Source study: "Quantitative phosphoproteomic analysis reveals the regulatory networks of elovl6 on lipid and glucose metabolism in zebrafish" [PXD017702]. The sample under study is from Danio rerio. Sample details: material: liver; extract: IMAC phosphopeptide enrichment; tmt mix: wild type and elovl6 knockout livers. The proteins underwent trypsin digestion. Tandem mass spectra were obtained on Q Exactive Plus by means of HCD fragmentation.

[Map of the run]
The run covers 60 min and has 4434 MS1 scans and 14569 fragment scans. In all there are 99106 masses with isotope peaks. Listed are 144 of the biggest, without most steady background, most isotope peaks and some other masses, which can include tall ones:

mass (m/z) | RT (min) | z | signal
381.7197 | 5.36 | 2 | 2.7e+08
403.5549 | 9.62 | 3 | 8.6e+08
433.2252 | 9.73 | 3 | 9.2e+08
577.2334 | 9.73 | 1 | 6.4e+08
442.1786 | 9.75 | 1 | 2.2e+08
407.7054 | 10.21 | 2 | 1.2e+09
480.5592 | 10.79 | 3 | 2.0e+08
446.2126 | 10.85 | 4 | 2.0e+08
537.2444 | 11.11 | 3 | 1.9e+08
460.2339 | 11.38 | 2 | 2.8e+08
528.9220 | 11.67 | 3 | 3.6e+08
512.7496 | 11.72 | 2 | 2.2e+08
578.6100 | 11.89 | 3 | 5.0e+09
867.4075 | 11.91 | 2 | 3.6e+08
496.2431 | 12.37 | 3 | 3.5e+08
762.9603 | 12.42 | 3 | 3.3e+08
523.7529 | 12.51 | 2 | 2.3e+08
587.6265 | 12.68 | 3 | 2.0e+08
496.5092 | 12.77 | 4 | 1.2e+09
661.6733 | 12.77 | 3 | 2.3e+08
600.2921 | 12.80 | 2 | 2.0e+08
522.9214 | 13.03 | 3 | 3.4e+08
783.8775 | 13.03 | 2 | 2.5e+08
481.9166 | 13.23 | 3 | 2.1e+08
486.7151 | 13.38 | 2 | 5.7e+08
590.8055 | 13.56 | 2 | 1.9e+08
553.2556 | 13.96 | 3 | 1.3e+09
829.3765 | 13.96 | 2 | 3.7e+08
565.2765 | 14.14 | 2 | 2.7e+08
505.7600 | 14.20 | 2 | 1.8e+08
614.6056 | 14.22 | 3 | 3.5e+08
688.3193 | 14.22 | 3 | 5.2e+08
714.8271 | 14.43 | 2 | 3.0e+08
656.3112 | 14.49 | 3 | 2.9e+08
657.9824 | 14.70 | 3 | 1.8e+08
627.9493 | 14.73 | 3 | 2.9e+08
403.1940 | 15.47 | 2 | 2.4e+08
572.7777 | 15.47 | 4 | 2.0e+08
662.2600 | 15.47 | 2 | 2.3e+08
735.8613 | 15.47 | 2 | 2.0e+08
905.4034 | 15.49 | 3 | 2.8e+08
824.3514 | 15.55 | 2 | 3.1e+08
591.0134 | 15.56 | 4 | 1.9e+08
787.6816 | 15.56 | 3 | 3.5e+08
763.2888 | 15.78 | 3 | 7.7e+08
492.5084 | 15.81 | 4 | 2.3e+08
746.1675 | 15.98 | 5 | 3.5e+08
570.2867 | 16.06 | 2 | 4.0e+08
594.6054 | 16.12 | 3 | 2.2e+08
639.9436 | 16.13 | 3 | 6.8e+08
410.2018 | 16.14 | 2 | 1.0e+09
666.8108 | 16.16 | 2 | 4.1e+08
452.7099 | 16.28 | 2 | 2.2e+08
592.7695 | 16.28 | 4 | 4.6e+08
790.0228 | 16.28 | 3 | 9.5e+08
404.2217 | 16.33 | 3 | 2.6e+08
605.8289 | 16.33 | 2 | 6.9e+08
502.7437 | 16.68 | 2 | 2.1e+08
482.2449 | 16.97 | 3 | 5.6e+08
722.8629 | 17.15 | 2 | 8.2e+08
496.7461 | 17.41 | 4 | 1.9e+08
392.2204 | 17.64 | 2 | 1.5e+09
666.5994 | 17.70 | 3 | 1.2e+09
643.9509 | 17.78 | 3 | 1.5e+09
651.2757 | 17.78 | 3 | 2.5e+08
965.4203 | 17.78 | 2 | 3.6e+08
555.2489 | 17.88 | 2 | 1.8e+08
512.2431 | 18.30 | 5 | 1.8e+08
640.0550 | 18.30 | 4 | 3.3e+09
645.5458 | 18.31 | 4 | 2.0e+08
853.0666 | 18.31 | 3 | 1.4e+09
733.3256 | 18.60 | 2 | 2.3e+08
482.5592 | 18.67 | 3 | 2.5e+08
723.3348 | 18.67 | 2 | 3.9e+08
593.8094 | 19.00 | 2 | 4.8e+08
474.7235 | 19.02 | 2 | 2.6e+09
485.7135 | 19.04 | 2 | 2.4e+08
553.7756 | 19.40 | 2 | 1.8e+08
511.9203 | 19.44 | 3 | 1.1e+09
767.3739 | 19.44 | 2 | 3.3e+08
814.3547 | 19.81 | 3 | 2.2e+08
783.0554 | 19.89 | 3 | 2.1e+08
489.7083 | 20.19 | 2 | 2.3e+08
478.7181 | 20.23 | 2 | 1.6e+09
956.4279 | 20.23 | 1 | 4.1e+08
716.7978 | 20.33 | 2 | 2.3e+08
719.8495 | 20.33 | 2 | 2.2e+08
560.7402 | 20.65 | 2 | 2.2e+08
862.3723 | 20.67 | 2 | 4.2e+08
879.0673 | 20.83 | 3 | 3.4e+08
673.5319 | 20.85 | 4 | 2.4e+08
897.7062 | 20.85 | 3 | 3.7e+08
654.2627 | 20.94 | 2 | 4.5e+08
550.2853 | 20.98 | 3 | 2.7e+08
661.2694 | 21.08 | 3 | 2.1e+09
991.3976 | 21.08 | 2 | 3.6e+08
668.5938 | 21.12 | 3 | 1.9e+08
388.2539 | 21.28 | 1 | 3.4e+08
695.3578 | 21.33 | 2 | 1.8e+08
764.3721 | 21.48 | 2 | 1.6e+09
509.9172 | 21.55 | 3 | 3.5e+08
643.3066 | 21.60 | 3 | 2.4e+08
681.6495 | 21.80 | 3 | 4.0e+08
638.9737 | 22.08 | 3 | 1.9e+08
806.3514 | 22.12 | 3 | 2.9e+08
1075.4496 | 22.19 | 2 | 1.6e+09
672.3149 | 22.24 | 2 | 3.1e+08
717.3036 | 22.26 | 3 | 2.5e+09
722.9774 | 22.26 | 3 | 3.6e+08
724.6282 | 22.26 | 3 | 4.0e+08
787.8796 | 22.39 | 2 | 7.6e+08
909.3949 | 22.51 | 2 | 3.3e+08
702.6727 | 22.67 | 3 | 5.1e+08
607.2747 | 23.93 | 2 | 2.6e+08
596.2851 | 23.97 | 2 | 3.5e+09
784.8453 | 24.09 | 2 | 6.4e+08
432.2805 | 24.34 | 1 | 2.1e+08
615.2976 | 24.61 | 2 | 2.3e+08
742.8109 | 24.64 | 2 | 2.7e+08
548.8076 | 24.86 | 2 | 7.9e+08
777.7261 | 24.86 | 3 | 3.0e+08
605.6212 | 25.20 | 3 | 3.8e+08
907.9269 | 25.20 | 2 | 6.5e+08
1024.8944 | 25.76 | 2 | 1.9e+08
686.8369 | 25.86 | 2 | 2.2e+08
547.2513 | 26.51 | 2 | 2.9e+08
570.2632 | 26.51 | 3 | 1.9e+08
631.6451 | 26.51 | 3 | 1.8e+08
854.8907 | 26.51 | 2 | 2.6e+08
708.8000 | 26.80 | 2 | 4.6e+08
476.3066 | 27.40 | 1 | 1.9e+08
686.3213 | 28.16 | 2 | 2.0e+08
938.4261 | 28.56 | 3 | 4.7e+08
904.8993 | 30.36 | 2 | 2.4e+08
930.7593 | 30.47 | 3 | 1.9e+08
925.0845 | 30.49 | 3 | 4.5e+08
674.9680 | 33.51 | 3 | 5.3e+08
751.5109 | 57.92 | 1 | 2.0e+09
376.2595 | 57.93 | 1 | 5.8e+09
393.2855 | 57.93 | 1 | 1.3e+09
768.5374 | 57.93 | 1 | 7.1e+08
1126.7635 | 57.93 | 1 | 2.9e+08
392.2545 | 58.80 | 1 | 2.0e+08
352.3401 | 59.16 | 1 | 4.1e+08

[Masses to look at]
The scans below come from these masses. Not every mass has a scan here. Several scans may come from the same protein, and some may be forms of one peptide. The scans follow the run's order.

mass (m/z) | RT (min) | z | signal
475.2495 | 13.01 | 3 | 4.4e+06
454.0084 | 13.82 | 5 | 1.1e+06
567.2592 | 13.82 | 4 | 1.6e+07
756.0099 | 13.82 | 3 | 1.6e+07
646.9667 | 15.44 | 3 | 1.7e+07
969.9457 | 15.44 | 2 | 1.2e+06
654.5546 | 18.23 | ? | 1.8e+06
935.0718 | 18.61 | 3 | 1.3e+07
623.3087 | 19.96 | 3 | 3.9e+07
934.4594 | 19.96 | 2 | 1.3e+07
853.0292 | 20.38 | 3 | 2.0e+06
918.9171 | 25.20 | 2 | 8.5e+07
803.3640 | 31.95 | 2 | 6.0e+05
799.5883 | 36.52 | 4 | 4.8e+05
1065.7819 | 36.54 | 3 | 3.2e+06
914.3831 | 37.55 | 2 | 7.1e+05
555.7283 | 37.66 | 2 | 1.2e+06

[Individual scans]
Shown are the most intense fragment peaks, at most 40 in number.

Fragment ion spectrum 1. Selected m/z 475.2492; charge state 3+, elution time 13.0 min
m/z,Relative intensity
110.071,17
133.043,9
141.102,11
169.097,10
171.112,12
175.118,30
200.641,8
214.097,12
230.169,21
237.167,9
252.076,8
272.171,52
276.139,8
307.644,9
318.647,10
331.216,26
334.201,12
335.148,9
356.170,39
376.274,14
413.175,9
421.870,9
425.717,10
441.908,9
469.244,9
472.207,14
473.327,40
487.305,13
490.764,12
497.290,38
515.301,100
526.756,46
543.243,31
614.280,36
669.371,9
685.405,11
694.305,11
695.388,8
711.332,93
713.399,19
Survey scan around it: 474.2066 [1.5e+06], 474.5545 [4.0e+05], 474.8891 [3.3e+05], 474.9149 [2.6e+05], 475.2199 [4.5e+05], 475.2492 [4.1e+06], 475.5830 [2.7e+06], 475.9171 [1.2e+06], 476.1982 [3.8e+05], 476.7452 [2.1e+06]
ID: [TMT6plex]-TPSPTPAAHC[Carbamidomethyl]R (confidence 99%)
Source protein: BAG family molecular chaperone regulator 3 (bag3, A0A8M1N1F2)
Annotation: [(110.071, "imm(H)"), (133.043, "imm(C(cam))"), (141.102, "int(PA-28)"), (169.097, "int(PA)"), (175.118, "y1"), (230.169, "intact tag"), (307.644, "y5^2"), (331.216, "b1"), (335.148, "y2"), (356.170, "y6^2"), (469.244, "precursor-18^3"), (472.207, "y3"), (487.305, "a3"), (497.290, "b3-18"), (515.301, "b3"), (543.243, "y4"), (614.280, "y5"), (685.405, "a5"), (694.305, "y6-17"), (695.388, "b5-18"), (711.332, "y6"), (713.399, "b5")]

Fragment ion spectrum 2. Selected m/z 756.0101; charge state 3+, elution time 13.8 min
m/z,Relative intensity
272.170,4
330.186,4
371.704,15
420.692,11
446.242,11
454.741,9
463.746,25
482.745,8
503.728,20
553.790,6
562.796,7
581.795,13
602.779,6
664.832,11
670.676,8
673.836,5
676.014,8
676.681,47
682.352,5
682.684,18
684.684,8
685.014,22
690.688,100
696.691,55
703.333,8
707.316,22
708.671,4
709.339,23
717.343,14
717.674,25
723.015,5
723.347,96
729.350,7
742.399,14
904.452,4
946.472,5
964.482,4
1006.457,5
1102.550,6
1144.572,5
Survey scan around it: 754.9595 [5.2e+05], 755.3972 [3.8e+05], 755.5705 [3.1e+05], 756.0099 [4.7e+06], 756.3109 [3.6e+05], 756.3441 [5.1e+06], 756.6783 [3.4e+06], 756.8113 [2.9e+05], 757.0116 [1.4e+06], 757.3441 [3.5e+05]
ID: [TMT6plex]-TDGRT[Phospho]PS[Phospho]PTPAAHC[Carbamidomethyl]RPR (confidence 85%); alternatively anything else (confidence 15%)
Source protein: BAG family molecular chaperone regulator 3 (bag3, A0A8M1N1F2)
Annotation: [(272.170, "y2"), (330.186, "b4^2"), (371.704, "b5-98^2"), (420.692, "b5^2"), (446.242, "b2"), (482.745, "y8^2"), (503.728, "b7-98^2"), (581.795, "y10^2"), (602.779, "b9-98^2"), (664.832, "y12-98^2"), (723.347, "precursor-98^3"), (742.399, "b5-98"), (964.482, "y8"), (1006.457, "b7-98"), (1144.572, "y10-18")]

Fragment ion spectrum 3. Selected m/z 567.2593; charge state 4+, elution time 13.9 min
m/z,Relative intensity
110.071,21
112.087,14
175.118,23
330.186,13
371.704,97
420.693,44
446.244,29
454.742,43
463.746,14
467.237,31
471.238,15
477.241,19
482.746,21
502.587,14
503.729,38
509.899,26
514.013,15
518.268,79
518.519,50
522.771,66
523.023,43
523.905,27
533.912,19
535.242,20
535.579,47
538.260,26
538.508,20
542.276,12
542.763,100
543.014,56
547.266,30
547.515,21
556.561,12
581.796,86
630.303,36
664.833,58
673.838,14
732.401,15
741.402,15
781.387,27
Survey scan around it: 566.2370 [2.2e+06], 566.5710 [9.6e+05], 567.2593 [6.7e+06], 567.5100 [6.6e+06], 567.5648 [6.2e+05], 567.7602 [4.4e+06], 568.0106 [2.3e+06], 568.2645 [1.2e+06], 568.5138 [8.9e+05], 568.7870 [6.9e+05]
The same neutral mass as scan 2, in a different charge state and at about the same time. Recurring here: that scan's b2, b4^2, b5^2, y8^2 and y10^2.
ID: [TMT6plex]-TDGRT[Phospho]PS[Phospho]PTPAAHC[Carbamidomethyl]RPR (confidence 85%); alternatively anything else (confidence 15%)
Source protein: BAG family molecular chaperone regulator 3 (bag3, A0A8M1N1F2)
Annotation: [(110.071, "imm(H)"), (112.087, "imm(R-17)"), (175.118, "y1"), (330.186, "b4^2"), (371.704, "b5-98^2"), (420.693, "b5^2"), (446.244, "b2"), (482.746, "y8^2"), (503.729, "b7-98^2"), (542.763, "precursor-98^4"), (543.014, "precursor-98^4+i"), (581.796, "y10^2"), (664.833, "y12-98^2")]

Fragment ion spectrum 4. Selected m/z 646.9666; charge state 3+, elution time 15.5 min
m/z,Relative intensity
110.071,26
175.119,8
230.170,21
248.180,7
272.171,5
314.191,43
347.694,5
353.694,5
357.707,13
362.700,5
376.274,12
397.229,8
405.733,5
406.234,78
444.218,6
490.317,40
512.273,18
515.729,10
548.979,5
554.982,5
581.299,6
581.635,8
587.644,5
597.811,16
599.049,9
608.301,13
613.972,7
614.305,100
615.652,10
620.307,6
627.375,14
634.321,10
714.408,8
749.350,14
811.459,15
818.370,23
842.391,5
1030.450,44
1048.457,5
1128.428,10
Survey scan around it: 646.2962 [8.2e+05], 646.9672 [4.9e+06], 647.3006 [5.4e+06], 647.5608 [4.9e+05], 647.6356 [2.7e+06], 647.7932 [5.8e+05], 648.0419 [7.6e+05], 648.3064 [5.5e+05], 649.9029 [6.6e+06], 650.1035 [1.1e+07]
ID: [TMT6plex]-STSEDS[Phospho]PDPSHNK[TMT6plex] (confidence 99%)
Source protein: Serine/threonine-protein phosphatase 4 regulatory subunit 2-A (ppp4r2a, F1QCN7)
Annotation: [(110.071, "imm(H)"), (230.170, "intact tag"), (314.191, "y3^2"), (357.707, "y4^2"), (376.274, "y1"), (397.229, "y5-18^2"), (406.234, "y5^2"), (490.317, "y2"), (512.273, "y7^2"), (614.305, "precursor-98^3"), (627.375, "y3"), (634.321, "b4"), (714.408, "y4"), (749.350, "b5"), (811.459, "y5"), (818.370, "b6-98"), (1030.450, "b8-98"), (1128.428, "b8")]

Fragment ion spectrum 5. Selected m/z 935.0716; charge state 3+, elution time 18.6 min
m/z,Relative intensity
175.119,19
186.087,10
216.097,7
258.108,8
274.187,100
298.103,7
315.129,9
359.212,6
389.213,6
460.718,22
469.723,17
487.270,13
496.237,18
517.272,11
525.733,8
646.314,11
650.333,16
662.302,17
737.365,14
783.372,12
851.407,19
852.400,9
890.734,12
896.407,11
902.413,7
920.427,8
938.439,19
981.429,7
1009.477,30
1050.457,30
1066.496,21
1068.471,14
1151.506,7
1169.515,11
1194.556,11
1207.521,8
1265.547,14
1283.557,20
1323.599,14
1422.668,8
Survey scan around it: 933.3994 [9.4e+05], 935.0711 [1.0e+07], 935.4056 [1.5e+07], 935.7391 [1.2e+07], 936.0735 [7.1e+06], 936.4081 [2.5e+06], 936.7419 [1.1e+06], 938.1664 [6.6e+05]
ID: [TMT6plex]-EQYSNSAGQEVNTSS[Phospho]EHEQDVR (confidence 85%); alternatively [TMT6plex]-EQYSNSAGQEVNTS[Phospho]SEHEQDVR (confidence 10%)
The fragments leave the site open.
Source protein: G kinase-anchoring protein 1 (gkap1, Q6NWC9)
Annotation, assuming the first: [(175.119, "y1"), (186.087, "int(GQ)"), (216.097, "int(NT)"), (258.108, "int(QE)"), (274.187, "y2"), (315.129, "int(GQE)"), (359.212, "b1"), (389.213, "y3"), (487.270, "b2"), (517.272, "y4"), (646.314, "y5"), (650.333, "b3"), (737.365, "b4"), (783.372, "y6"), (851.407, "b5"), (902.413, "precursor-98^3"), (920.427, "b6-18"), (938.439, "b6"), (981.429, "y8-98"), (1009.477, "b7"), (1066.496, "b8"), (1068.471, "y9-98"), (1169.515, "y10-98"), (1194.556, "b9"), (1283.557, "y11-98"), (1323.599, "b10"), (1422.668, "b11")]

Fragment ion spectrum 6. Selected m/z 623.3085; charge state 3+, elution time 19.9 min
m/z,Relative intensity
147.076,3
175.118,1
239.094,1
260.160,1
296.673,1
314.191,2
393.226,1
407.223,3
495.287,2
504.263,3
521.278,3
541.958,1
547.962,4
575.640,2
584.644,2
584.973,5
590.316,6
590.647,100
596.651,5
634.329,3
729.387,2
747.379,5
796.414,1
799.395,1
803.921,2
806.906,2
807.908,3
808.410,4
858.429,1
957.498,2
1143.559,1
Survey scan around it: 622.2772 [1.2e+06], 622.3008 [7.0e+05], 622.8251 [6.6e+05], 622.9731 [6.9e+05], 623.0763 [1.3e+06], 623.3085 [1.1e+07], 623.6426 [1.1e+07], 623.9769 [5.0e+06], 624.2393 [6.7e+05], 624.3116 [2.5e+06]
ID: [TMT6plex]-T[Phospho]ASRGEVESRPELQ (confidence 55%); alternatively [TMT6plex]-TAS[Phospho]RGEVESRPELQ (confidence 35%)
The fragments leave the site open.
Source protein: CKLF-like MARVEL transmembrane domain containing 4 (cmtm4, Q6DGM6)
Annotation, assuming the first: [(147.076, "y1"), (260.160, "y2"), (314.191, "b4-98^2"), (407.223, "b6-98^2"), (521.278, "b8-98^2"), (590.647, "precursor-98^3"), (729.387, "y6"), (858.429, "y7"), (957.498, "y8"), (1143.559, "y10")]

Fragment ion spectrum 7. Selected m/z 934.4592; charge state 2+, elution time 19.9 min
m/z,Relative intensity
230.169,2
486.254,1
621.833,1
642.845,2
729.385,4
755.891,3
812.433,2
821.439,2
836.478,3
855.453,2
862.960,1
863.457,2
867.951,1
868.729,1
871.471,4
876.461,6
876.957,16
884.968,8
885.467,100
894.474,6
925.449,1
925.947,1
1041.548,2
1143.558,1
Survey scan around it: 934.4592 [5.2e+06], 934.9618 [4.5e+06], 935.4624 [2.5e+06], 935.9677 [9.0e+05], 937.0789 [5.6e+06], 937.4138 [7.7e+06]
ID: [TMT6plex]-TAS[Phospho]RGEVESRPELQ (confidence 55%); alternatively [TMT6plex]-T[Phospho]ASRGEVESRPELQ (confidence 35%)
The fragments leave the site open.
Source protein: CKLF-like MARVEL transmembrane domain containing 4 (cmtm4, Q6DGM6)
Annotation, assuming the first: [(230.169, "intact tag"), (486.254, "y4"), (642.845, "b10-98^2"), (729.385, "y6"), (755.891, "b12-98^2"), (812.433, "b13-98^2"), (885.467, "precursor-98^2"), (925.449, "precursor-18^2"), (925.947, "precursor-17^2"), (1041.548, "b8-98"), (1143.558, "y10")]

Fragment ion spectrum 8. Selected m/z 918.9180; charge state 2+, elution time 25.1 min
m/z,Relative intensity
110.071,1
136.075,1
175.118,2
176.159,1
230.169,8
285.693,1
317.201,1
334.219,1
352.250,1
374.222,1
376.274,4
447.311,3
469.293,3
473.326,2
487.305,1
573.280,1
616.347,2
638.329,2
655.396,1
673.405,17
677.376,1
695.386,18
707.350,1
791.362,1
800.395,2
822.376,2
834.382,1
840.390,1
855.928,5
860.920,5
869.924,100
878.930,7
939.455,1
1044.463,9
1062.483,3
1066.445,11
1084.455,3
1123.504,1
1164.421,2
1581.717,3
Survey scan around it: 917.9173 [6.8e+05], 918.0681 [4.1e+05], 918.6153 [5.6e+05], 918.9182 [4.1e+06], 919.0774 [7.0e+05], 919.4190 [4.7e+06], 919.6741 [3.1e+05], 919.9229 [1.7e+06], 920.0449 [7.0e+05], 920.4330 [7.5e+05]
ID: none found

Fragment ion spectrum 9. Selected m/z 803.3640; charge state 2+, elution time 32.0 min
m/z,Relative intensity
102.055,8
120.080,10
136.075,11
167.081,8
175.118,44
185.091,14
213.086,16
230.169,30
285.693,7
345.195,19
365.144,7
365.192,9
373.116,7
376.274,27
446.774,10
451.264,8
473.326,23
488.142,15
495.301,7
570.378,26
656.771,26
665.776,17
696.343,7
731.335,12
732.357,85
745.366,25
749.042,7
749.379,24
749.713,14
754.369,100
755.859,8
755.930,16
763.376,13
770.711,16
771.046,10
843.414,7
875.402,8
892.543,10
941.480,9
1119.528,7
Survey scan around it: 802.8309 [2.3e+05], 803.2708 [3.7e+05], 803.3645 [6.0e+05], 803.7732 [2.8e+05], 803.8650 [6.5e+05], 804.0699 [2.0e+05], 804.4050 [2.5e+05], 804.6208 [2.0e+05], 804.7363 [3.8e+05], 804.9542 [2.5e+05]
ID: [TMT6plex]-DGPMQTS[Phospho]EYIR (confidence 55%); alternatively [TMT6plex]-DGPMQT[Phospho]SEYIR (confidence 35%)
The fragments leave the site open.
Source protein: CKLF-like MARVEL transmembrane domain containing 4 (cmtm4, Q6DGM6)
Annotation, assuming the first: [(102.055, "imm(E)"), (136.075, "imm(Y)"), (175.118, "y1"), (230.169, "intact tag"), (345.195, "b1"), (451.264, "y3"), (754.369, "precursor-98^2")]

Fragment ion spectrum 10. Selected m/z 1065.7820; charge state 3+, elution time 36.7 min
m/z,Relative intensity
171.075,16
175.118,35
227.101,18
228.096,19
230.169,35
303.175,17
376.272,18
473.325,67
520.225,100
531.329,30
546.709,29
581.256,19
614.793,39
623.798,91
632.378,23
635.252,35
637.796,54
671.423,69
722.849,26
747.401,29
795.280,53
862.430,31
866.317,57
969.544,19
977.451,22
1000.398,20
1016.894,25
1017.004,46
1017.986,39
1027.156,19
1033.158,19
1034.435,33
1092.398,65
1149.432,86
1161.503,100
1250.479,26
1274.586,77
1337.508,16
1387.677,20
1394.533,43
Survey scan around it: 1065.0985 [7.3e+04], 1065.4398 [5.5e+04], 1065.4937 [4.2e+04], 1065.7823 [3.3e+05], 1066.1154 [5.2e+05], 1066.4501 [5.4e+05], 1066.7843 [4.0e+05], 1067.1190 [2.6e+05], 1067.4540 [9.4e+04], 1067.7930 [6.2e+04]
ID: [TMT6plex]-STLTDDDDS[Phospho]LLGASTGSTGPEAC[Carbamidomethyl]DGC[Carbamidomethyl]QR (confidence 99%)
Source protein: Probable proton-coupled zinc antiporter SLC30A4 isoform X1 (slc30a4, A0AC58HSW7)
Annotation: [(175.118, "y1"), (227.101, "int(PE)"), (230.169, "intact tag"), (303.175, "y2"), (520.225, "y4"), (531.329, "b3"), (546.709, "y9^2"), (632.378, "b4"), (635.252, "y5"), (747.401, "b5"), (795.280, "y6"), (862.430, "b6"), (866.317, "y7"), (977.451, "b7"), (1149.432, "y10"), (1161.503, "b9-98"), (1250.479, "y11"), (1274.586, "b10-98"), (1337.508, "y12"), (1387.677, "b11-98"), (1394.533, "y13")]

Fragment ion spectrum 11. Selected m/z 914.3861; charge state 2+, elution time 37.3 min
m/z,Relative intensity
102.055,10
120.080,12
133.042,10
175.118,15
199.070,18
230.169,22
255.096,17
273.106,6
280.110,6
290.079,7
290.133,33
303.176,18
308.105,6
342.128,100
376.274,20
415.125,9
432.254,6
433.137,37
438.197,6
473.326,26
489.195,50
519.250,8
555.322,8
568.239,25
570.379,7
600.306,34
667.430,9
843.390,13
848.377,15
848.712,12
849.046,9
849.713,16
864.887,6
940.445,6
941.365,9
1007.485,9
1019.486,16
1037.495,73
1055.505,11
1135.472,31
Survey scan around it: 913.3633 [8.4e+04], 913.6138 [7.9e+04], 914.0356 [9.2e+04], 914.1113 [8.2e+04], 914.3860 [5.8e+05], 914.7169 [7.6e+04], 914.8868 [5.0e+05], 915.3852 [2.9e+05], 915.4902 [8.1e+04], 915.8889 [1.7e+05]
ID: [Acetyl]-TEC[Carbamidomethyl]FLPPSSS[Phospho]PAEQR (confidence 70%); alternatively [Acetyl]-TEC[Carbamidomethyl]FLPPS[Phospho]SSPAEQR (confidence 15%); alternatively [Acetyl]-TEC[Carbamidomethyl]FLPPSS[Phospho]SPAEQR (confidence 15%)
The fragments leave the site open.
Source protein: RalA-binding protein 1 (ralbp1, Q6NYN4)
Annotation, assuming the first: [(102.055, "imm(E)"), (120.080, "imm(F)"), (133.042, "imm(C(cam))"), (175.118, "y1"), (255.096, "b2-18"), (273.106, "b2"), (280.110, "int(C[Carbamidomethyl]F-28)"), (290.079, "int(EC[Carbamidomethyl])"), (303.176, "y2"), (308.105, "int(C[Carbamidomethyl]F)"), (415.125, "b3-18"), (433.137, "b3"), (519.250, "y10-98^2"), (568.239, "y10^2"), (600.306, "y5"), (843.390, "y8-98"), (940.445, "y9-98"), (941.365, "y8"), (1037.495, "y10-98"), (1135.472, "y10")]

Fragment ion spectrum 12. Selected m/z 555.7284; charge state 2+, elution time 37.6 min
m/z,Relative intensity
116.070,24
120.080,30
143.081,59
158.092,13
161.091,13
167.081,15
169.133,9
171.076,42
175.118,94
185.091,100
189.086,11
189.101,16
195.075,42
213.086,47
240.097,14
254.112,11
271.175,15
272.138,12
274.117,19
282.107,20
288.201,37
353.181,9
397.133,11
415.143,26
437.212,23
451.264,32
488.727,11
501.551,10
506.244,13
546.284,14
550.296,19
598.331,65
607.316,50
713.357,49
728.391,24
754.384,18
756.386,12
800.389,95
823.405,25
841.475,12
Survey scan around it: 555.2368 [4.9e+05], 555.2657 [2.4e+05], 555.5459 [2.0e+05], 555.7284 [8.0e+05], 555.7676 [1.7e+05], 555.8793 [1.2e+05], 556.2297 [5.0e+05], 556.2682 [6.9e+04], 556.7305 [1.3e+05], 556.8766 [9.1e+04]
ID: [Acetyl]-S[Phospho]TSDFYLR (confidence 75%); alternatively [Acetyl]-ST[Phospho]SDFYLR (confidence 20%)
The fragments leave the site open.
Source protein: Protein mago nashi homolog (magoh, Q566Y8)
Annotation, assuming the first: [(120.080, "imm(F)"), (158.092, "y1-17"), (161.091, "int(TS-28)"), (171.076, "int(TS-18)"), (175.118, "y1"), (189.086, "int(TS)"), (213.086, "b2-98"), (271.175, "y2-17"), (288.201, "y2"), (415.143, "b4-98"), (451.264, "y3"), (598.331, "y4"), (713.357, "y5"), (800.389, "y6")]

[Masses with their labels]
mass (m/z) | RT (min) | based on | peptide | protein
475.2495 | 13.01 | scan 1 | [TMT6plex]-TPSPTPAAHC[Carbamidomethyl]R | bag3
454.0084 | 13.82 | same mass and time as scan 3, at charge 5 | [TMT6plex]-TDGRT[Phospho]PS[Phospho]PTPAAHC[Carbamidomethyl]RPR | bag3
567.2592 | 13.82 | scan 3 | [TMT6plex]-TDGRT[Phospho]PS[Phospho]PTPAAHC[Carbamidomethyl]RPR | bag3
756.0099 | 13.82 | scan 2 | [TMT6plex]-TDGRT[Phospho]PS[Phospho]PTPAAHC[Carbamidomethyl]RPR | bag3
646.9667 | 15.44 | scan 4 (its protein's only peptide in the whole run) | [TMT6plex]-STSEDS[Phospho]PDPSHNK[TMT6plex] | ppp4r2a (rests on one peptide)
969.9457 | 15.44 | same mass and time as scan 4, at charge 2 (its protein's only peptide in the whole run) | [TMT6plex]-STSEDS[Phospho]PDPSHNK[TMT6plex] | ppp4r2a (rests on one peptide)
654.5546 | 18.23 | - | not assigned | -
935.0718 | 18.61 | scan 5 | [TMT6plex]-EQYSNSAGQEVNTSS[Phospho]EHEQDVR (site uncertain) | gkap1
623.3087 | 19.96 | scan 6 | [TMT6plex]-T[Phospho]ASRGEVESRPELQ (site uncertain) | cmtm4
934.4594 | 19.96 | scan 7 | [TMT6plex]-TAS[Phospho]RGEVESRPELQ (site uncertain) | cmtm4
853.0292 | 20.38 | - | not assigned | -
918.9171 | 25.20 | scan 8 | not assigned | -
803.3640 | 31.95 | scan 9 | [TMT6plex]-DGPMQTS[Phospho]EYIR (site uncertain) | cmtm4
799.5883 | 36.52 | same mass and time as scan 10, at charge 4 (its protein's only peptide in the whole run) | [TMT6plex]-STLTDDDDS[Phospho]LLGASTGSTGPEAC[Carbamidomethyl]DGC[Carbamidomethyl]QR | slc30a4 (rests on one peptide)
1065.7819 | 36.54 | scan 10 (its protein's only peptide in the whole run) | [TMT6plex]-STLTDDDDS[Phospho]LLGASTGSTGPEAC[Carbamidomethyl]DGC[Carbamidomethyl]QR | slc30a4 (rests on one peptide)
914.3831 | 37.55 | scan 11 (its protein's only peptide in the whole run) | [Acetyl]-TEC[Carbamidomethyl]FLPPSSS[Phospho]PAEQR (site uncertain) | ralbp1 (rests on one peptide)
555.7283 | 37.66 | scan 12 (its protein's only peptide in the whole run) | [Acetyl]-S[Phospho]TSDFYLR (site uncertain) | magoh (rests on one peptide)

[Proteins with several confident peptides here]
- Scans 1, 2 and 3: 2 peptides of BAG family molecular chaperone regulator 3 (bag3, A0A8M1N1F2). These scans cover residues 130-146 of its 480 residues.
- Scans 6, 7 and 9: 2 peptides of CKLF-like MARVEL transmembrane domain containing 4 (cmtm4, Q6DGM6). These scans cover residues 182-192 and 195-208 of its 208 residues.